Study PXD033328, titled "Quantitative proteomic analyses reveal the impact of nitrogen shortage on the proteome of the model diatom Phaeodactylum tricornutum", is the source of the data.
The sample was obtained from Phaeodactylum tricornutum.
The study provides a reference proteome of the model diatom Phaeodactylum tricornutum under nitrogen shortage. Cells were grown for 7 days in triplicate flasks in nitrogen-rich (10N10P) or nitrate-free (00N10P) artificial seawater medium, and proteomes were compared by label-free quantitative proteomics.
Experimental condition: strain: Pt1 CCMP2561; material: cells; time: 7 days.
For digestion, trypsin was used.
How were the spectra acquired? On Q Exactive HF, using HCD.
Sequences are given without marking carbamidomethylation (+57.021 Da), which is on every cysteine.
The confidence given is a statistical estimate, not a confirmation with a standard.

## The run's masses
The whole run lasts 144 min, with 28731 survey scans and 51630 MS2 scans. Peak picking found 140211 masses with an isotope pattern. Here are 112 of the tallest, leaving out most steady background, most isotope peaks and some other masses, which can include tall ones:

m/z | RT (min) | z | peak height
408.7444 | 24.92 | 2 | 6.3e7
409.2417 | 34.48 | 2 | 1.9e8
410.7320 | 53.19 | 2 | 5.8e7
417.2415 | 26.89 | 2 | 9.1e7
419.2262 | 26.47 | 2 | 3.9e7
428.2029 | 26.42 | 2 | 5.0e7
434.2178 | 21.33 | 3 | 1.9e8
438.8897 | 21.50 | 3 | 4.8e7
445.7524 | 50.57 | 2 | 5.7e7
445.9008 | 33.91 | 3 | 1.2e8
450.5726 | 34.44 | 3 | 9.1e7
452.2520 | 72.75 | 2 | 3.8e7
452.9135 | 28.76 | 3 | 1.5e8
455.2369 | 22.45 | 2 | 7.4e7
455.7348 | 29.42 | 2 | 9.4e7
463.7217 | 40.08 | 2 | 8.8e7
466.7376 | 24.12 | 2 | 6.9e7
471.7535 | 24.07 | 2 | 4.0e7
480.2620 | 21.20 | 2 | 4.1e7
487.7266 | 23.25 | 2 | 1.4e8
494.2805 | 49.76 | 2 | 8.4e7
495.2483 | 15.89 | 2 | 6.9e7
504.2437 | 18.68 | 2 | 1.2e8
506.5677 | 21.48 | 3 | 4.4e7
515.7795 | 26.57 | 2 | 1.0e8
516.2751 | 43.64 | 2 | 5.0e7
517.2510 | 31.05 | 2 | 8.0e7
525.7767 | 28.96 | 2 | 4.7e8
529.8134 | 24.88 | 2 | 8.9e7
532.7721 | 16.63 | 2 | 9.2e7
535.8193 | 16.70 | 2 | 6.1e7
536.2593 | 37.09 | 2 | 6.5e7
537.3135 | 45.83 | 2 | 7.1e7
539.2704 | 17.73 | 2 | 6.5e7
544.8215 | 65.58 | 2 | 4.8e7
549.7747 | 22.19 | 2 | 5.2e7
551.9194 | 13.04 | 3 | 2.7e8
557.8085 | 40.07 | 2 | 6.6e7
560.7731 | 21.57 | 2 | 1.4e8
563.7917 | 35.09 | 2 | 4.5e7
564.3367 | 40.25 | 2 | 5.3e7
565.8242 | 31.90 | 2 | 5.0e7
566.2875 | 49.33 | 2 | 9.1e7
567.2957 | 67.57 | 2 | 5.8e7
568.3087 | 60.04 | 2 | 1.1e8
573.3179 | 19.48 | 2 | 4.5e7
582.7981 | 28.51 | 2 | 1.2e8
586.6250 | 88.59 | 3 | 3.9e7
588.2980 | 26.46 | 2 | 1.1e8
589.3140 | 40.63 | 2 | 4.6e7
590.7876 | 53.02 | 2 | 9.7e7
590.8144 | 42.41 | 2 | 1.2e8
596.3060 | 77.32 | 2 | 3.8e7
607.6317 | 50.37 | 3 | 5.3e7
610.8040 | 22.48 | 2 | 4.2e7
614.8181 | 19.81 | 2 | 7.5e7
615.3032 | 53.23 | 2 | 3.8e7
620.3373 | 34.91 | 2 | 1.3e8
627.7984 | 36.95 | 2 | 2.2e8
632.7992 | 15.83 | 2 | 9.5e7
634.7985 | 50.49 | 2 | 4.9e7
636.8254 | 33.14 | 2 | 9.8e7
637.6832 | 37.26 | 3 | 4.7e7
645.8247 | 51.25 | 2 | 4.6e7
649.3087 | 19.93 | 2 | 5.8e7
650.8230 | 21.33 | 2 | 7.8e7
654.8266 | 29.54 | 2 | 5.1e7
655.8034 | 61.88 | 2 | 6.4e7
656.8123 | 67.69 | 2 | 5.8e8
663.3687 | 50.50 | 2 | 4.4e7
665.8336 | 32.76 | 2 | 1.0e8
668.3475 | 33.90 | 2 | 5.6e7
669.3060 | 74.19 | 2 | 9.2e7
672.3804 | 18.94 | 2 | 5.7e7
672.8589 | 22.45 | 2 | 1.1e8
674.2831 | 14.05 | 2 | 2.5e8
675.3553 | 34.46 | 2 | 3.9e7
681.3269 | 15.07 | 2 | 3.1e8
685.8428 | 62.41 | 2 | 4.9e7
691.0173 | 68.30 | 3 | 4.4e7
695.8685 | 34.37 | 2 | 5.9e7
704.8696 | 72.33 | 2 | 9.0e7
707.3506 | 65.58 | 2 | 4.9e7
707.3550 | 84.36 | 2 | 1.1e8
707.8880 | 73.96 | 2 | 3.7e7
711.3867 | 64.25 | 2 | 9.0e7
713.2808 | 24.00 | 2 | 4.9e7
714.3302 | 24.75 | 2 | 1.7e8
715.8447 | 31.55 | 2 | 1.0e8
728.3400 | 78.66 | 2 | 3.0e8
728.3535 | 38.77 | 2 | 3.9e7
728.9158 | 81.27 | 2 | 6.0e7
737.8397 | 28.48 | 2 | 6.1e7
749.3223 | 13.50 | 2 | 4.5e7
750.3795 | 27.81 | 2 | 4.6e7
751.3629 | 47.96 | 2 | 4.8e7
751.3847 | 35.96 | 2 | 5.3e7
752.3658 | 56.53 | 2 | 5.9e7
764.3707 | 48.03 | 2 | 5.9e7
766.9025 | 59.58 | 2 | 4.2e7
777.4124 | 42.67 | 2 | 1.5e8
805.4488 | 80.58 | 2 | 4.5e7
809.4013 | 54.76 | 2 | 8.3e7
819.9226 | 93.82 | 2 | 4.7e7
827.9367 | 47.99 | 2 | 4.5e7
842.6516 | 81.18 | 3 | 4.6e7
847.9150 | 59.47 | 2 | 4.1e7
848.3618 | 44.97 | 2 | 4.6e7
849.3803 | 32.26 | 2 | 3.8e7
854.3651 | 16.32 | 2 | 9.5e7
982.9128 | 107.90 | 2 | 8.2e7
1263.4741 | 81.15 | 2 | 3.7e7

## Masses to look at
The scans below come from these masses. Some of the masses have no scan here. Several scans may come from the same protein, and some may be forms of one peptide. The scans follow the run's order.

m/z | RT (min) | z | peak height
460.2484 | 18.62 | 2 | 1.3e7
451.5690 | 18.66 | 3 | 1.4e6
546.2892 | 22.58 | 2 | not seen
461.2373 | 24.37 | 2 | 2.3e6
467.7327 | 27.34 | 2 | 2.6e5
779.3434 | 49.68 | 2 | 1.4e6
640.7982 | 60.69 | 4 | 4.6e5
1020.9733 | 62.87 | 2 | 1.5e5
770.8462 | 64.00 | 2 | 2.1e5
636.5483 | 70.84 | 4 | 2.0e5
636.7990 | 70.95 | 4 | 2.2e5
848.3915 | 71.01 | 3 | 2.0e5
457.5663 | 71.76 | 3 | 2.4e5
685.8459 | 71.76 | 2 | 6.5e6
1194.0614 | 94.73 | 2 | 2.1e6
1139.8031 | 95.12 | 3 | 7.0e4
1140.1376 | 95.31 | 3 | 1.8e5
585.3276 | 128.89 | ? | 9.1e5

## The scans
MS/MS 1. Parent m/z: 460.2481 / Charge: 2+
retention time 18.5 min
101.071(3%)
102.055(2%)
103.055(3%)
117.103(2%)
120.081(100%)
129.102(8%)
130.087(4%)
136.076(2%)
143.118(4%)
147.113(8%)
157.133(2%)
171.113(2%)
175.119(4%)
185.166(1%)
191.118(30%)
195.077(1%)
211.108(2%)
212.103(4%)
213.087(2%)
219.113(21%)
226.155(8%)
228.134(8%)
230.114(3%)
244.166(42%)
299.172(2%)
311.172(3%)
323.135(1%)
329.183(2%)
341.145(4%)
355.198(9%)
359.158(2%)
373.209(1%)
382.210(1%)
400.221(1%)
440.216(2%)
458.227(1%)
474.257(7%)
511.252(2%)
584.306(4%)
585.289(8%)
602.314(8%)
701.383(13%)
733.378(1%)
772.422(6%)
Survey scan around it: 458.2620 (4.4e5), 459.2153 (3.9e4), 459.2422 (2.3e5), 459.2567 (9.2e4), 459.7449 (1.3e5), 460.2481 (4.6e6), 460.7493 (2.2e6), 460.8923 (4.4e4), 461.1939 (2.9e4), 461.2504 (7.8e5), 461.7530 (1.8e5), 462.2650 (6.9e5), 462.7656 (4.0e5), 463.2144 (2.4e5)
Ions assigned: {"101.071": "imm Q", "102.055": "imm E", "120.081": "imm F", "129.102": "y1-H2O", "130.087": "y1-NH3", "143.118": "int AV-CO", "147.113": "y1", "171.113": "int AV", "191.118": "a2", "212.103": "int QT-H2O", "219.113": "b2", "226.155": "y2-H2O", "228.134": "int VQ", "230.114": "int QT", "244.166": "y2", "299.172": "int AVQ", "311.172": "int VQT-H2O", "329.183": "int VQT", "341.145": "int QTE-H2O", "355.198": "y3-H2O", "359.158": "int QTE", "373.209": "y3", "400.221": "int AVQT", "458.227": "int VQTE", "474.257": "y4", "584.306": "y5-H2O", "585.289": "y5-NH3", "602.314": "y5", "701.383": "y6", "772.422": "y7"}
Leading candidate: FAVQTEPK
P(correct): 0.99

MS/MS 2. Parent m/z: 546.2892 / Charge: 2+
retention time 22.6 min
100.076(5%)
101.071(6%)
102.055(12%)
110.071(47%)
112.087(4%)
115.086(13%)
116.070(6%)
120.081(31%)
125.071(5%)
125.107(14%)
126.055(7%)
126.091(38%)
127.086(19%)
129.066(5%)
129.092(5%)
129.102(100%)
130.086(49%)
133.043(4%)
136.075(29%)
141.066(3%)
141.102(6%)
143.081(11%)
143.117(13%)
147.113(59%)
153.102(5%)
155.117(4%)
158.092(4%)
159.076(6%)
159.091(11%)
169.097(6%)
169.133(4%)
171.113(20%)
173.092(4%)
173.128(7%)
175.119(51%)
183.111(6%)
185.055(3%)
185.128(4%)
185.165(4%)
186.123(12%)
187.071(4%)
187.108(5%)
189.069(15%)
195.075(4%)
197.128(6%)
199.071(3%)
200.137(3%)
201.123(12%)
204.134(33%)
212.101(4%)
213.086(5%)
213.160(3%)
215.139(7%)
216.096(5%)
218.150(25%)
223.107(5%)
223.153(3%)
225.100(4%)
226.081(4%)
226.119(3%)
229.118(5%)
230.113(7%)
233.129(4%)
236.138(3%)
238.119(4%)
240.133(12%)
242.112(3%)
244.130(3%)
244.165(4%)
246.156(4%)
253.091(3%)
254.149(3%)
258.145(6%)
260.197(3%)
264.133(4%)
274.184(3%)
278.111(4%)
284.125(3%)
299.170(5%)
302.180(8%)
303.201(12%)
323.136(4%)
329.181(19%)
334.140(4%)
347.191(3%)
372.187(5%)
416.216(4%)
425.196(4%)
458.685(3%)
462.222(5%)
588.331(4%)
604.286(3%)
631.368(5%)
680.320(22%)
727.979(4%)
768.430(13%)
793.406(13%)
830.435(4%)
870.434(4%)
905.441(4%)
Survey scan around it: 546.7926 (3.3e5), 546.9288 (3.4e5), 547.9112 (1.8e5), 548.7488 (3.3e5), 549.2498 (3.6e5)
Ions assigned: {"101.071": "imm Q", "102.055": "imm E", "120.081": "imm F", "129.102": "y1-H2O", "130.086": "y1-NH3", "143.117": "a1", "147.113": "y1", "171.113": "b1", "200.137": "y2-H2O", "201.123": "y2-NH3", "218.150": "y2", "299.170": "b2", "329.181": "y3-H2O", "334.140": "int AFD", "347.191": "y3", "462.222": "y4", "680.320": "y6", "793.406": "y7"}
Leading candidate: [Acetyl]-KQIAFDEAK
P(correct): 0.90

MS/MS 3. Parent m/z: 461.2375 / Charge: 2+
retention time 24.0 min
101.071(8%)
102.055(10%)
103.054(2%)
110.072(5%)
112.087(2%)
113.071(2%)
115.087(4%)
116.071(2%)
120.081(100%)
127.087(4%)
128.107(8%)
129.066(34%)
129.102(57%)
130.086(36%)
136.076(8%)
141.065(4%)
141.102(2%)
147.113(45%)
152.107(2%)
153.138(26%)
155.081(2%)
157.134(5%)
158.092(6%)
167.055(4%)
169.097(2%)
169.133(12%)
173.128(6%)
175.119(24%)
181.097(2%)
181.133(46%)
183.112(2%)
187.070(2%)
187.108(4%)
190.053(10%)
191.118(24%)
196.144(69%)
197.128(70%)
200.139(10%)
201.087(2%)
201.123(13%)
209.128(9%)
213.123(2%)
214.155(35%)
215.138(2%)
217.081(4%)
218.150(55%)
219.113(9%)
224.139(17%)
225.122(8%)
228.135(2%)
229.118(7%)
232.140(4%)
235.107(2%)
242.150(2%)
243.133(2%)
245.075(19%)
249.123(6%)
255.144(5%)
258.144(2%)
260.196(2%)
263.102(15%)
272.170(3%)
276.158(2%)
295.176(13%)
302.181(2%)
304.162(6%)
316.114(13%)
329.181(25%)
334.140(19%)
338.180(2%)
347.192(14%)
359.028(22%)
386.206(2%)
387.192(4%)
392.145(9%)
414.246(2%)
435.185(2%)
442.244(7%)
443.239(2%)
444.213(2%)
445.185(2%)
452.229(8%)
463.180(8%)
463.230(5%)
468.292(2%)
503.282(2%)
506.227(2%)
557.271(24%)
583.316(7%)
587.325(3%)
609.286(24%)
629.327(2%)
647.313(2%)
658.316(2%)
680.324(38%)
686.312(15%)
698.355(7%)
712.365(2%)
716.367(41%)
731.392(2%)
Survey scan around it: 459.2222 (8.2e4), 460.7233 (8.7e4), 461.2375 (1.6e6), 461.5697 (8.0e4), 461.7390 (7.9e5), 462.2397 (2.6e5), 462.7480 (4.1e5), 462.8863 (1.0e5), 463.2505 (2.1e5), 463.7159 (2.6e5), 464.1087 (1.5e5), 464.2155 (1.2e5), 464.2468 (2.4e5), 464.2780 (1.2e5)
Compared with scan 2, this peptide measures about 170.10 Da lighter. Shared peaks include scan 2's y1, y2, y3 and y6.
Ions assigned: {"101.071": "a1", "102.055": "imm E", "120.081": "imm F", "129.102": "y1-H2O", "130.086": "y1-NH3", "147.113": "y1", "200.139": "y2-H2O", "201.123": "y2-NH3", "214.155": "a2", "218.150": "y2", "224.139": "b2-H2O", "225.122": "b2-NH3", "242.150": "b2", "295.176": "b3-H2O", "316.114": "int DEA", "329.181": "y3-H2O", "334.140": "int AFD", "347.192": "y3", "392.145": "int FDE", "442.244": "b4-H2O", "452.229": "precursor-H2O 2+", "463.180": "int AFDE", "557.271": "b5-H2O", "609.286": "y5", "680.324": "y6", "686.312": "b6-H2O"}
Leading candidate: QIAFDEAK
P(correct): 0.98

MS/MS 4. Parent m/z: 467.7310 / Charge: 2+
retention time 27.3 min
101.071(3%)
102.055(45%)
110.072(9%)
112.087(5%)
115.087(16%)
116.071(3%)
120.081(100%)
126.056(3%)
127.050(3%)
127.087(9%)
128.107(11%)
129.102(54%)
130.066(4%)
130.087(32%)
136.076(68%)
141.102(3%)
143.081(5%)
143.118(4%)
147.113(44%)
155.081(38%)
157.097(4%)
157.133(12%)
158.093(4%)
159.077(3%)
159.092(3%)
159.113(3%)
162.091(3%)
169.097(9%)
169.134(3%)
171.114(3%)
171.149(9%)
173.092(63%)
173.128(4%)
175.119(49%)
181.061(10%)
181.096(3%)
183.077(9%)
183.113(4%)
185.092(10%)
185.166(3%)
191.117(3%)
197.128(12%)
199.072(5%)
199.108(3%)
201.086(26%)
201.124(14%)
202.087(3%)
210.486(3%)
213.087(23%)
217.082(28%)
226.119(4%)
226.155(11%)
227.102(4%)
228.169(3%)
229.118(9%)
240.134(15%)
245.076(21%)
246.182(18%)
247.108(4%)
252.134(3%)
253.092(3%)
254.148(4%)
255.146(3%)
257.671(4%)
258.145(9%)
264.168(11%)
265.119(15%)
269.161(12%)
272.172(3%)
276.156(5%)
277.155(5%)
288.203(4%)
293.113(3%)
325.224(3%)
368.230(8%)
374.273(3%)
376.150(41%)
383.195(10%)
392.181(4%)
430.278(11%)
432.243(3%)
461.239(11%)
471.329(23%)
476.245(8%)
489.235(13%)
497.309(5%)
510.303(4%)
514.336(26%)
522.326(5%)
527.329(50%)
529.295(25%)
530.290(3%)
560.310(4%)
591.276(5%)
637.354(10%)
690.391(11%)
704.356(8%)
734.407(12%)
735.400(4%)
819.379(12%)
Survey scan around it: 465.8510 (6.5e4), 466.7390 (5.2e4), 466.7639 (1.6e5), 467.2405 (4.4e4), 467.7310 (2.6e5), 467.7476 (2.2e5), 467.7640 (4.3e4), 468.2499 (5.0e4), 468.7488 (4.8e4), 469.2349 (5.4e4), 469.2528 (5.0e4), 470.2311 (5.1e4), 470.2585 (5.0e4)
Ions assigned: {"102.055": "imm E", "112.087": "imm R-NH3", "136.076": "imm Y", "158.093": "y1-NH3", "175.119": "y1", "217.082": "a2", "240.134": "int PAA", "245.076": "b2", "264.168": "y5 2+", "288.203": "y2", "430.278": "y4", "510.303": "y5-NH3", "527.329": "y5", "690.391": "y6"}
Leading candidate: DEYPAALR
P(correct): 0.60
Could also be: anything else 0.40

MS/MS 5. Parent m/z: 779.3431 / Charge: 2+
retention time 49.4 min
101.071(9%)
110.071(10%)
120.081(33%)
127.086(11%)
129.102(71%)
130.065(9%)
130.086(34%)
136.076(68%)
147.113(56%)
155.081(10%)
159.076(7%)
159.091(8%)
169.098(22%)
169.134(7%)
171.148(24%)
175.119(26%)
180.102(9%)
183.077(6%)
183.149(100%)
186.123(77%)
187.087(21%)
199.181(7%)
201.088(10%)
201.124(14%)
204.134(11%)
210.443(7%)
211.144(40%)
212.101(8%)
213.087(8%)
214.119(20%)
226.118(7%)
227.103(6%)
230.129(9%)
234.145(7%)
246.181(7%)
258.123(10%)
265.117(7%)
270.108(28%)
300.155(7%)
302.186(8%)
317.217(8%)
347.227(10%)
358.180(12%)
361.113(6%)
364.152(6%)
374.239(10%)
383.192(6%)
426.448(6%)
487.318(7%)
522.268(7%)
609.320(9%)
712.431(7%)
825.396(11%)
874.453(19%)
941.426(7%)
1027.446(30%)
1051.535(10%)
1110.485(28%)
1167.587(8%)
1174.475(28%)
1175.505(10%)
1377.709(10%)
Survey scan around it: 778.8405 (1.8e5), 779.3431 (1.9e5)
Ions assigned: {"120.081": "imm F", "129.102": "y1-H2O", "130.086": "y1-NH3", "147.113": "y1", "270.108": "b3", "347.227": "y3", "358.180": "int PIM[Oxidation]", "364.152": "int SEF", "383.192": "b4", "609.320": "y5", "825.396": "y7", "1027.446": "y9", "1110.485": "y10-CH4SO", "1174.475": "y10"}
Leading candidate: GDPIM[Oxidation]SDSEFDSLK at M+1
P(correct): 0.99

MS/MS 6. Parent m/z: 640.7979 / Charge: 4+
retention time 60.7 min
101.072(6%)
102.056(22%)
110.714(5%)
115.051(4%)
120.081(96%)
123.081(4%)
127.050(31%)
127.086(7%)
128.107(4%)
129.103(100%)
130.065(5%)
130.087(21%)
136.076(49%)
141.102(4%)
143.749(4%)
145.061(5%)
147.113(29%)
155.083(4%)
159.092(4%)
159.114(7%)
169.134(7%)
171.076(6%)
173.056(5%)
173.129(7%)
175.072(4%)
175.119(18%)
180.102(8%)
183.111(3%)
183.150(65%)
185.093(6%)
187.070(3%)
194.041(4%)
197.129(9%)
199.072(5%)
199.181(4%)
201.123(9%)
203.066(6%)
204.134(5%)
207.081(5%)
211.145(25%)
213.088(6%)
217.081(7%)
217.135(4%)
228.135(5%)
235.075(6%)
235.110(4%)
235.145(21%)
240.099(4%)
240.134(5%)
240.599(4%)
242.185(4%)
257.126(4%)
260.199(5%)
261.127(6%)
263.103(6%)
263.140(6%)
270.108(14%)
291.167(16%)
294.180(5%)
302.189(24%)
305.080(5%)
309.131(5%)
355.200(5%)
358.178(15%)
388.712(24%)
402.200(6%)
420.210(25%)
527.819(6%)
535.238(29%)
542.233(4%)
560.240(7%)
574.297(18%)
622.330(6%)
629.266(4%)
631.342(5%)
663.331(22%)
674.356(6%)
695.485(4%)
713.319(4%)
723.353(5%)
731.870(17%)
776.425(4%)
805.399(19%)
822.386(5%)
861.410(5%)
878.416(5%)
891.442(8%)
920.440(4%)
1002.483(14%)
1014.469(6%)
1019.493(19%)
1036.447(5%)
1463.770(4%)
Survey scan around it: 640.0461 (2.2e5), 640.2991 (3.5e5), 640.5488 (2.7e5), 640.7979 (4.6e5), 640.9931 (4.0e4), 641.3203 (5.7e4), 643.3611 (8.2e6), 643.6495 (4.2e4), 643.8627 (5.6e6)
Ions assigned: {"101.072": "imm Q", "102.056": "imm E", "120.081": "imm F", "129.103": "y1-H2O", "130.087": "y1-NH3", "145.061": "a2", "147.113": "y1", "173.056": "b2", "270.108": "b3", "291.167": "y3", "358.178": "int PIM[Oxidation]", "388.712": "y7 2+", "402.200": "y4-H2O", "420.210": "y4", "535.238": "y5", "560.240": "int PIM[Oxidation]SD", "574.297": "y10 2+", "622.330": "y11-NH3 2+", "663.331": "y6", "674.356": "y12 2+", "713.319": "b19 3+", "723.353": "y13-NH3 2+", "731.870": "y13 2+", "776.425": "y7", "805.399": "y14 2+", "861.410": "y15-NH3 2+", "891.442": "y8", "1002.483": "y9-NH3", "1014.469": "y18 2+", "1019.493": "y9"}
Leading candidate: GDPIM[Oxidation]SDSEFDSLKQDLKDEGSK at M+3
P(correct): 0.99

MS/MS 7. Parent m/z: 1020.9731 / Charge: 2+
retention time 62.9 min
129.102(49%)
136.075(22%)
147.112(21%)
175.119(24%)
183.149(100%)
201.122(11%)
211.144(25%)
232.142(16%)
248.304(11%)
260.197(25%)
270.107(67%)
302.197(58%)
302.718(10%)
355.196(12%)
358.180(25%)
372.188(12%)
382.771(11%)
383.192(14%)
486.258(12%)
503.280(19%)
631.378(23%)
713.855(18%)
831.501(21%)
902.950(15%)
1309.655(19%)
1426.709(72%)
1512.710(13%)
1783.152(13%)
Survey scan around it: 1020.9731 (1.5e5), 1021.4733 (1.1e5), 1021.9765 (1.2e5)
Ions assigned: {"129.102": "y1-H2O", "147.112": "y1", "260.197": "y2", "270.107": "b3", "355.196": "a4", "358.180": "int PIM[Oxidation]", "372.188": "int KQD", "383.192": "b4", "486.258": "y4-NH3", "503.280": "y4", "631.378": "y5", "831.501": "y7", "1309.655": "y11"}
Leading candidate: GDPIM[Oxidation]SDSEFDSLKQDLK
P(correct): 0.90

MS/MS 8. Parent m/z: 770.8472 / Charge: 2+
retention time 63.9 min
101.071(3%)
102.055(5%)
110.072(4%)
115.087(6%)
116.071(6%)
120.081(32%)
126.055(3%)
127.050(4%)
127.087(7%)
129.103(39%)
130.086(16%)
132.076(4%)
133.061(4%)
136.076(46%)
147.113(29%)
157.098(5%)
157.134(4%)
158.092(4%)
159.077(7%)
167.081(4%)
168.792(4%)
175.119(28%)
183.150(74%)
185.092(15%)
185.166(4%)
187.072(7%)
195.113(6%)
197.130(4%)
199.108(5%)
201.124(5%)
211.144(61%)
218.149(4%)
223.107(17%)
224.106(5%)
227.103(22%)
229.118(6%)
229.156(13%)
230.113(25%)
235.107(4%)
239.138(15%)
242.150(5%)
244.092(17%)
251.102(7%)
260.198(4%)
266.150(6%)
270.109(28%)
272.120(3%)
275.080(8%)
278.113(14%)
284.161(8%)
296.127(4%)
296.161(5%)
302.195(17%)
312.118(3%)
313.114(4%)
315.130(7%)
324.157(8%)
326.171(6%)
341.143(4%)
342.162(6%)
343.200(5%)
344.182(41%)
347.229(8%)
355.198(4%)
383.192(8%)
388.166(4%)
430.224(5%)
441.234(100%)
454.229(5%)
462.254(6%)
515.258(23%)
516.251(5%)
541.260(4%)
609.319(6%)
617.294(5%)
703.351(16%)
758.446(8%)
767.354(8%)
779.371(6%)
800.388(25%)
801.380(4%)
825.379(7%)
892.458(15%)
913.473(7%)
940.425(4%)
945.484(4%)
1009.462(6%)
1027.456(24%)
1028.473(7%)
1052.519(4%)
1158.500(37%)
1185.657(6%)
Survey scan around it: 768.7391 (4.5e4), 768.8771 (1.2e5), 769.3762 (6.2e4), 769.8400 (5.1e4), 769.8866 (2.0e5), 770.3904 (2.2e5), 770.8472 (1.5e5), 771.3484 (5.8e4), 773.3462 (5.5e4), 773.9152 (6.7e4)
Compared with scan 7, this peptide measures about 500.25 Da lighter. Recurring here: scan 7's b3, b4, y1 and y2.
Ions assigned: {"102.055": "imm E", "120.081": "imm F", "129.103": "y1-H2O", "130.086": "y1-NH3", "147.113": "y1", "260.198": "y2", "270.109": "b3", "347.229": "y3", "355.198": "a4", "383.192": "b4", "462.254": "y4", "609.319": "y5", "940.425": "y8", "1027.456": "y9", "1158.500": "y10"}
Leading candidate: GDPIMSDSEFDSLK
P(correct): 0.99

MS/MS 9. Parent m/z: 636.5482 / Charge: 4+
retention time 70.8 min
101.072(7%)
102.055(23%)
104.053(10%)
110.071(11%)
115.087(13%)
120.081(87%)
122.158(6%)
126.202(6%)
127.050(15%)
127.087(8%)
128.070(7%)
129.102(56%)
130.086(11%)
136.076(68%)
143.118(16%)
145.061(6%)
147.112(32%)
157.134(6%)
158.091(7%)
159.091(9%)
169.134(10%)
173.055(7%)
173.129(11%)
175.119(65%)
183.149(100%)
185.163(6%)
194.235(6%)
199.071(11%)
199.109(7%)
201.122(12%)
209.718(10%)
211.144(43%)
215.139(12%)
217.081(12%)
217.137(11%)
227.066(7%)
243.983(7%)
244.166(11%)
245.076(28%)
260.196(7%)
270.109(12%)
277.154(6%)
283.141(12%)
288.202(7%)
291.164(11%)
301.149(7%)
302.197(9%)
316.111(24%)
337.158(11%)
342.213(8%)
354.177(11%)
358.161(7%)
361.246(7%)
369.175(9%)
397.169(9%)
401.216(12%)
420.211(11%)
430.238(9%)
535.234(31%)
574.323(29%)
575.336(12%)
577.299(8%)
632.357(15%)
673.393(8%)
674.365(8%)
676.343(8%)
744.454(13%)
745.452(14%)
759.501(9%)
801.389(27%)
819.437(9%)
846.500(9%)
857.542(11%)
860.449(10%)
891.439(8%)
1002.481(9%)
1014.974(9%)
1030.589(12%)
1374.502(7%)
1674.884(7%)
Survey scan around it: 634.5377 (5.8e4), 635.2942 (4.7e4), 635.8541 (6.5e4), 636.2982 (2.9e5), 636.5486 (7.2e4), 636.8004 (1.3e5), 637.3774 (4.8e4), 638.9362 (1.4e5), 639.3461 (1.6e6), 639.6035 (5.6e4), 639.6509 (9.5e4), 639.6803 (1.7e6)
Ions assigned: {"101.072": "imm Q", "102.055": "imm E", "104.053": "imm M", "120.081": "imm F", "129.102": "y1-H2O", "130.086": "y1-NH3", "145.061": "a2", "147.112": "y1", "173.055": "b2", "270.109": "b3", "291.164": "y3", "420.211": "y4", "535.234": "y5", "674.365": "y12 2+", "891.439": "y8", "1002.481": "y9-NH3"}
Leading candidate: GDPIMSDSEFDSLKQDLKDEGSK at M+2
P(correct): 0.90

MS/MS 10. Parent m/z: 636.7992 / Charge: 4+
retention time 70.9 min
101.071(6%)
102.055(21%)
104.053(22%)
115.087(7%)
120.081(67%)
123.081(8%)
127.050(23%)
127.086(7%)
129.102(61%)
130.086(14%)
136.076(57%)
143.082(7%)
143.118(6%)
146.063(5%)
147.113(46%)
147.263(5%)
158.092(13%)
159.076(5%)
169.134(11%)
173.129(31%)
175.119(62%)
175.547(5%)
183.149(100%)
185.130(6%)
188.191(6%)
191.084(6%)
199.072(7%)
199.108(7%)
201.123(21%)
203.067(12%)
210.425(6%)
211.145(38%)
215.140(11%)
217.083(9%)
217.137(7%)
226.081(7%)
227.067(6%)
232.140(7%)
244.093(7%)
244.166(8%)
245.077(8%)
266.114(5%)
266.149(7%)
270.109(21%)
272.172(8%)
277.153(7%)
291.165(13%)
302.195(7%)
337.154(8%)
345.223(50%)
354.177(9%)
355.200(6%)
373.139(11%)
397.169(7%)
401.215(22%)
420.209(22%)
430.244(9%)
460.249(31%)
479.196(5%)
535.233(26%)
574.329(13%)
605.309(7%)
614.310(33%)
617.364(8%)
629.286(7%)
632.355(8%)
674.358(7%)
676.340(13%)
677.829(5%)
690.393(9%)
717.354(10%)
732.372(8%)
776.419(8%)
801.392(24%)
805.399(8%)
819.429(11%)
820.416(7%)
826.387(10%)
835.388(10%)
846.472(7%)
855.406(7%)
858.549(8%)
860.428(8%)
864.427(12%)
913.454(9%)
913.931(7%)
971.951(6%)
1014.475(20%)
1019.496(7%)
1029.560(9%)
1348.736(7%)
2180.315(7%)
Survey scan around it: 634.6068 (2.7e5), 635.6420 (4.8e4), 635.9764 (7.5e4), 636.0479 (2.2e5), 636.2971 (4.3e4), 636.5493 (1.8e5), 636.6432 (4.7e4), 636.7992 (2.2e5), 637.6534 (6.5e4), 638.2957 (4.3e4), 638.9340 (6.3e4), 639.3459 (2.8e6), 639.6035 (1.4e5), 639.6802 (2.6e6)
Ions assigned: {"101.071": "imm Q", "102.055": "imm E", "104.053": "imm M", "120.081": "imm F", "129.102": "y1-H2O", "130.086": "y1-NH3", "147.113": "y1", "270.109": "b3", "291.165": "y3", "420.209": "y4", "535.233": "y5", "674.358": "y12 2+", "776.419": "y7", "805.399": "y14 2+", "913.454": "y16 2+", "1014.475": "y18 2+", "1019.496": "y9"}
Leading candidate: GDPIMSDSEFDSLKQDLKDEGSK at M+3
P(correct): 0.99

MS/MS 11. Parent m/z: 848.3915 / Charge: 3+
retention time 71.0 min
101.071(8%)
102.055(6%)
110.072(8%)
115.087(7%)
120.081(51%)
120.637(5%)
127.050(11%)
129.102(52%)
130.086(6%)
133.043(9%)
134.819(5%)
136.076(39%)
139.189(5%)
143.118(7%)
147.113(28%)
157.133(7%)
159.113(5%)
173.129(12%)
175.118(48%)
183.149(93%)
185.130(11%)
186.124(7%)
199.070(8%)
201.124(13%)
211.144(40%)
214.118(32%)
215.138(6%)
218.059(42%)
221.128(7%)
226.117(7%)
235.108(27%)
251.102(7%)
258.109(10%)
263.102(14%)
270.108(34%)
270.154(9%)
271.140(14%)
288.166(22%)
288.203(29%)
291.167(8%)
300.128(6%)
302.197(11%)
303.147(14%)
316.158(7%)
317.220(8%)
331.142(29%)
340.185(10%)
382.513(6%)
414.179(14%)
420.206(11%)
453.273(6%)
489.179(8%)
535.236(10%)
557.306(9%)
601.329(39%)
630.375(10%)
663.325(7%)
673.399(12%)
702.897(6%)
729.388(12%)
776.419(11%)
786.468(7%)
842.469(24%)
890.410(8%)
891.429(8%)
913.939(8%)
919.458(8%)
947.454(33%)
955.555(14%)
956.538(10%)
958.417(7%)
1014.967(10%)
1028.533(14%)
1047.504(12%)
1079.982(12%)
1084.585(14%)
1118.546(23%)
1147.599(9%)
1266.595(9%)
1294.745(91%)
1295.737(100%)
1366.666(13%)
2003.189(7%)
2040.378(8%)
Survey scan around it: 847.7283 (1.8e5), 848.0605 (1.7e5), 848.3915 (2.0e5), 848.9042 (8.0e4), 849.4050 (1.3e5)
Ions assigned: {"101.071": "imm Q", "102.055": "imm E", "120.081": "imm F", "129.102": "y1-H2O", "130.086": "y1-NH3", "147.113": "y1", "270.108": "b3", "291.167": "y3", "420.206": "y4", "535.236": "y5", "663.325": "y6", "776.419": "y7", "891.429": "y8", "1079.982": "y19 2+", "1147.599": "y10"}
Leading candidate: GDPIMSDSEFDSLKQDLKDEGSK at M+2
P(correct): 0.55
Could also be: GDPIMSDSEFDSLKQ[Deamidated]DLKDEGSK at M+1 0.35
Either deamidation, or the instrument picked a heavier isotope.

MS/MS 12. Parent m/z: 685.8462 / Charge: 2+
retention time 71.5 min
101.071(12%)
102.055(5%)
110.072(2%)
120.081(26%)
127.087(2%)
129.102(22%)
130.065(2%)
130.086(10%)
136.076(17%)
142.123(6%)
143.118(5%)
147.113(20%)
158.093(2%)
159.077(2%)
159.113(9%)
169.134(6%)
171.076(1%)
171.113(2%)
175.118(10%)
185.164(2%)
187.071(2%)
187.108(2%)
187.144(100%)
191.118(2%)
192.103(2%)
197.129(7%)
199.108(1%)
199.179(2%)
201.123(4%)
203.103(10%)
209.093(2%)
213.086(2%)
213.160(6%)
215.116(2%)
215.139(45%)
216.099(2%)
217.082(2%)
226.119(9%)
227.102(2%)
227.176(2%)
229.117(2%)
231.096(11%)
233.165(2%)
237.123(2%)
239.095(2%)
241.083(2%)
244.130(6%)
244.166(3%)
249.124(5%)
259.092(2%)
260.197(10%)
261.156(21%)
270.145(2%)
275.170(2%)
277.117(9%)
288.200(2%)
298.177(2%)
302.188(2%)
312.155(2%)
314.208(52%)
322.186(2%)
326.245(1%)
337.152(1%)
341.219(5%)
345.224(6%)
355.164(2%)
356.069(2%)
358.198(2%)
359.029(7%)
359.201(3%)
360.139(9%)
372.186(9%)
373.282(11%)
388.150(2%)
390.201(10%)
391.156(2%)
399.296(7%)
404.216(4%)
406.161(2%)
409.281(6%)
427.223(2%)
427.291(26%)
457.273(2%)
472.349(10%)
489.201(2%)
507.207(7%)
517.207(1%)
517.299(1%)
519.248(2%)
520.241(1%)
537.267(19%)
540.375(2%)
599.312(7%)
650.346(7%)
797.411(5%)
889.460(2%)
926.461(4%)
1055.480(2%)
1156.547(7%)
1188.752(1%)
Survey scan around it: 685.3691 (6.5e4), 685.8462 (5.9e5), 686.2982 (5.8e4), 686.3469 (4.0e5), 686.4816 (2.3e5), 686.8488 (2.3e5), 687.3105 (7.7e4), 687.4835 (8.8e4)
Ions assigned: {"102.055": "imm E", "120.081": "imm F", "129.102": "y1-H2O", "130.086": "y1-NH3", "147.113": "y1", "187.144": "a2", "197.129": "b2-H2O", "203.103": "int TE-CO", "213.086": "int TE-H2O", "215.139": "b2", "231.096": "int TE", "241.083": "int EE-H2O", "244.130": "y2-NH3", "249.124": "int EF-CO", "259.092": "int EE", "261.156": "y2", "277.117": "int EF", "298.177": "b3-H2O", "360.139": "int TEE", "372.186": "y3-H2O", "388.150": "int EEF-H2O", "390.201": "y3", "406.161": "int EEF", "427.223": "b4-H2O", "507.207": "int TEEF", "519.248": "y4-H2O", "520.241": "y4-NH3", "537.267": "y4", "650.346": "y5", "797.411": "y6", "926.461": "y7", "1156.547": "y9"}
Leading candidate: TLTEEFIFENK
P(correct): 0.99
Likely co-fragmented peptide: SVTILSEGGEPVDASVIEAGK, 3+, precursor 686.69. Ions: b2 187.108, y3 275.170, y4 404.216, y5 517.299, y9 889.460

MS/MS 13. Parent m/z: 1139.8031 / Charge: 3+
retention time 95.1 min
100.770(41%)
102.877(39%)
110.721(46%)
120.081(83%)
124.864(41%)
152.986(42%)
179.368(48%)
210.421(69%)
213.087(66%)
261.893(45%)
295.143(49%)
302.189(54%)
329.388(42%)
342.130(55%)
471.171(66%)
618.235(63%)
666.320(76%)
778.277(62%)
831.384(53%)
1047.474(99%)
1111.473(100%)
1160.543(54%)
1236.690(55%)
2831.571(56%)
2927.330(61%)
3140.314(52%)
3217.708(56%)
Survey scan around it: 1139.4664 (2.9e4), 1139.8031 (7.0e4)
Ions assigned: {"120.081": "imm F", "295.143": "b2", "666.320": "y6", "1047.474": "y10-CH4SO", "1111.473": "y10"}
Leading candidate: FFETDISDADCIPDEEFCITDNDSGSM[Oxidation]IR at M+2
P(correct): 0.60
Could also be: anything else 0.40

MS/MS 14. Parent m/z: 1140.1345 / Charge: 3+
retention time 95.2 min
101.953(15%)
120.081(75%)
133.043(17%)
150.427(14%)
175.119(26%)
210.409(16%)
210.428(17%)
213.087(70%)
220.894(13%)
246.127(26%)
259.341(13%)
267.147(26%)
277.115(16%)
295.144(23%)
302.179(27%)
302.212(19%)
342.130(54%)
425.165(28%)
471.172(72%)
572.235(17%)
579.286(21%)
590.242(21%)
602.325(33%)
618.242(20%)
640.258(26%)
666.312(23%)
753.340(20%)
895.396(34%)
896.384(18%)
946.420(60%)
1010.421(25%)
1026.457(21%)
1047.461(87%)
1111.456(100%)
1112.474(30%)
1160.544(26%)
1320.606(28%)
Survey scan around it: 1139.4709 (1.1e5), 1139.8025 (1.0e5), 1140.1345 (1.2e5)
Ions assigned: {"120.081": "imm F", "133.043": "imm C(cam)", "175.119": "y1", "267.147": "a2", "295.144": "b2", "342.130": "int PDE", "471.172": "int PDEE", "579.286": "y5", "602.325": "y6-CH4SO", "618.242": "int PDEEF", "640.258": "b5", "666.312": "y6", "753.340": "b6", "895.396": "y8", "946.420": "y9-CH4SO", "1010.421": "y9", "1026.457": "b9", "1047.461": "y10-CH4SO", "1111.456": "y10", "1160.544": "y11-CH4SO"}
Leading candidate: FFETDISDADCIPDEEFCITDNDSGSM[Oxidation]IR at M+3
P(correct): 0.90

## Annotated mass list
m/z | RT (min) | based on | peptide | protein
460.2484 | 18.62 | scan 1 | FAVQTEPK | Uncharacterized protein (B7FRN6)
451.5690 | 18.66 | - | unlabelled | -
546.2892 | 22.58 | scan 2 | [Acetyl]-KQIAFDEAK | Uncharacterized protein (B7FRN6)
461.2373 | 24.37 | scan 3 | QIAFDEAK | Uncharacterized protein (B7FRN6)
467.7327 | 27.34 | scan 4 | DEYPAALR (uncertain) | arginine--tRNA ligase (B7G052), if the peptide is right
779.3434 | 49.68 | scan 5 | GDPIM[Oxidation]SDSEFDSLK at M+1 | Uncharacterized protein (B7FRN6)
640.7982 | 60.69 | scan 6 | GDPIM[Oxidation]SDSEFDSLKQDLKDEGSK at M+3 | Uncharacterized protein (B7FRN6)
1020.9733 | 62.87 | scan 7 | GDPIM[Oxidation]SDSEFDSLKQDLK | Uncharacterized protein (B7FRN6)
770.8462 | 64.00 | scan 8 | GDPIMSDSEFDSLK | Uncharacterized protein (B7FRN6)
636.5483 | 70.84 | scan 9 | GDPIMSDSEFDSLKQDLKDEGSK at M+2 | Uncharacterized protein (B7FRN6)
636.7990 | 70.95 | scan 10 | GDPIMSDSEFDSLKQDLKDEGSK at M+3 | Uncharacterized protein (B7FRN6)
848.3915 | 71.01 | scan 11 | GDPIMSDSEFDSLKQDLKDEGSK at M+2 (uncertain) | Uncharacterized protein (B7FRN6)
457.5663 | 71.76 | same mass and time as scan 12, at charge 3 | TLTEEFIFENK | Uncharacterized protein (B7FRN6)
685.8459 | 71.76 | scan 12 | TLTEEFIFENK | Uncharacterized protein (B7FRN6)
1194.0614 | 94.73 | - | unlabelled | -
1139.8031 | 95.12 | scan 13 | FFETDISDADCIPDEEFCITDNDSGSM[Oxidation]IR at M+2 (uncertain) | Uncharacterized protein (B7FRN6), if the peptide is right
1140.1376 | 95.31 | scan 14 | FFETDISDADCIPDEEFCITDNDSGSM[Oxidation]IR at M+3 | Uncharacterized protein (B7FRN6)
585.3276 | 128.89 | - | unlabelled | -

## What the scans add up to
- Scans 1, 2, 3, 5, 6, 7, 8, 9, 10, 11, 12 and 14: 8 peptides of Uncharacterized protein (PHATRDRAFT_42543, B7FRN6). These scans cover residues 58-66, 69-97, 161-191 and 258-268 of its 326 residues. Scan 13 may belong here too.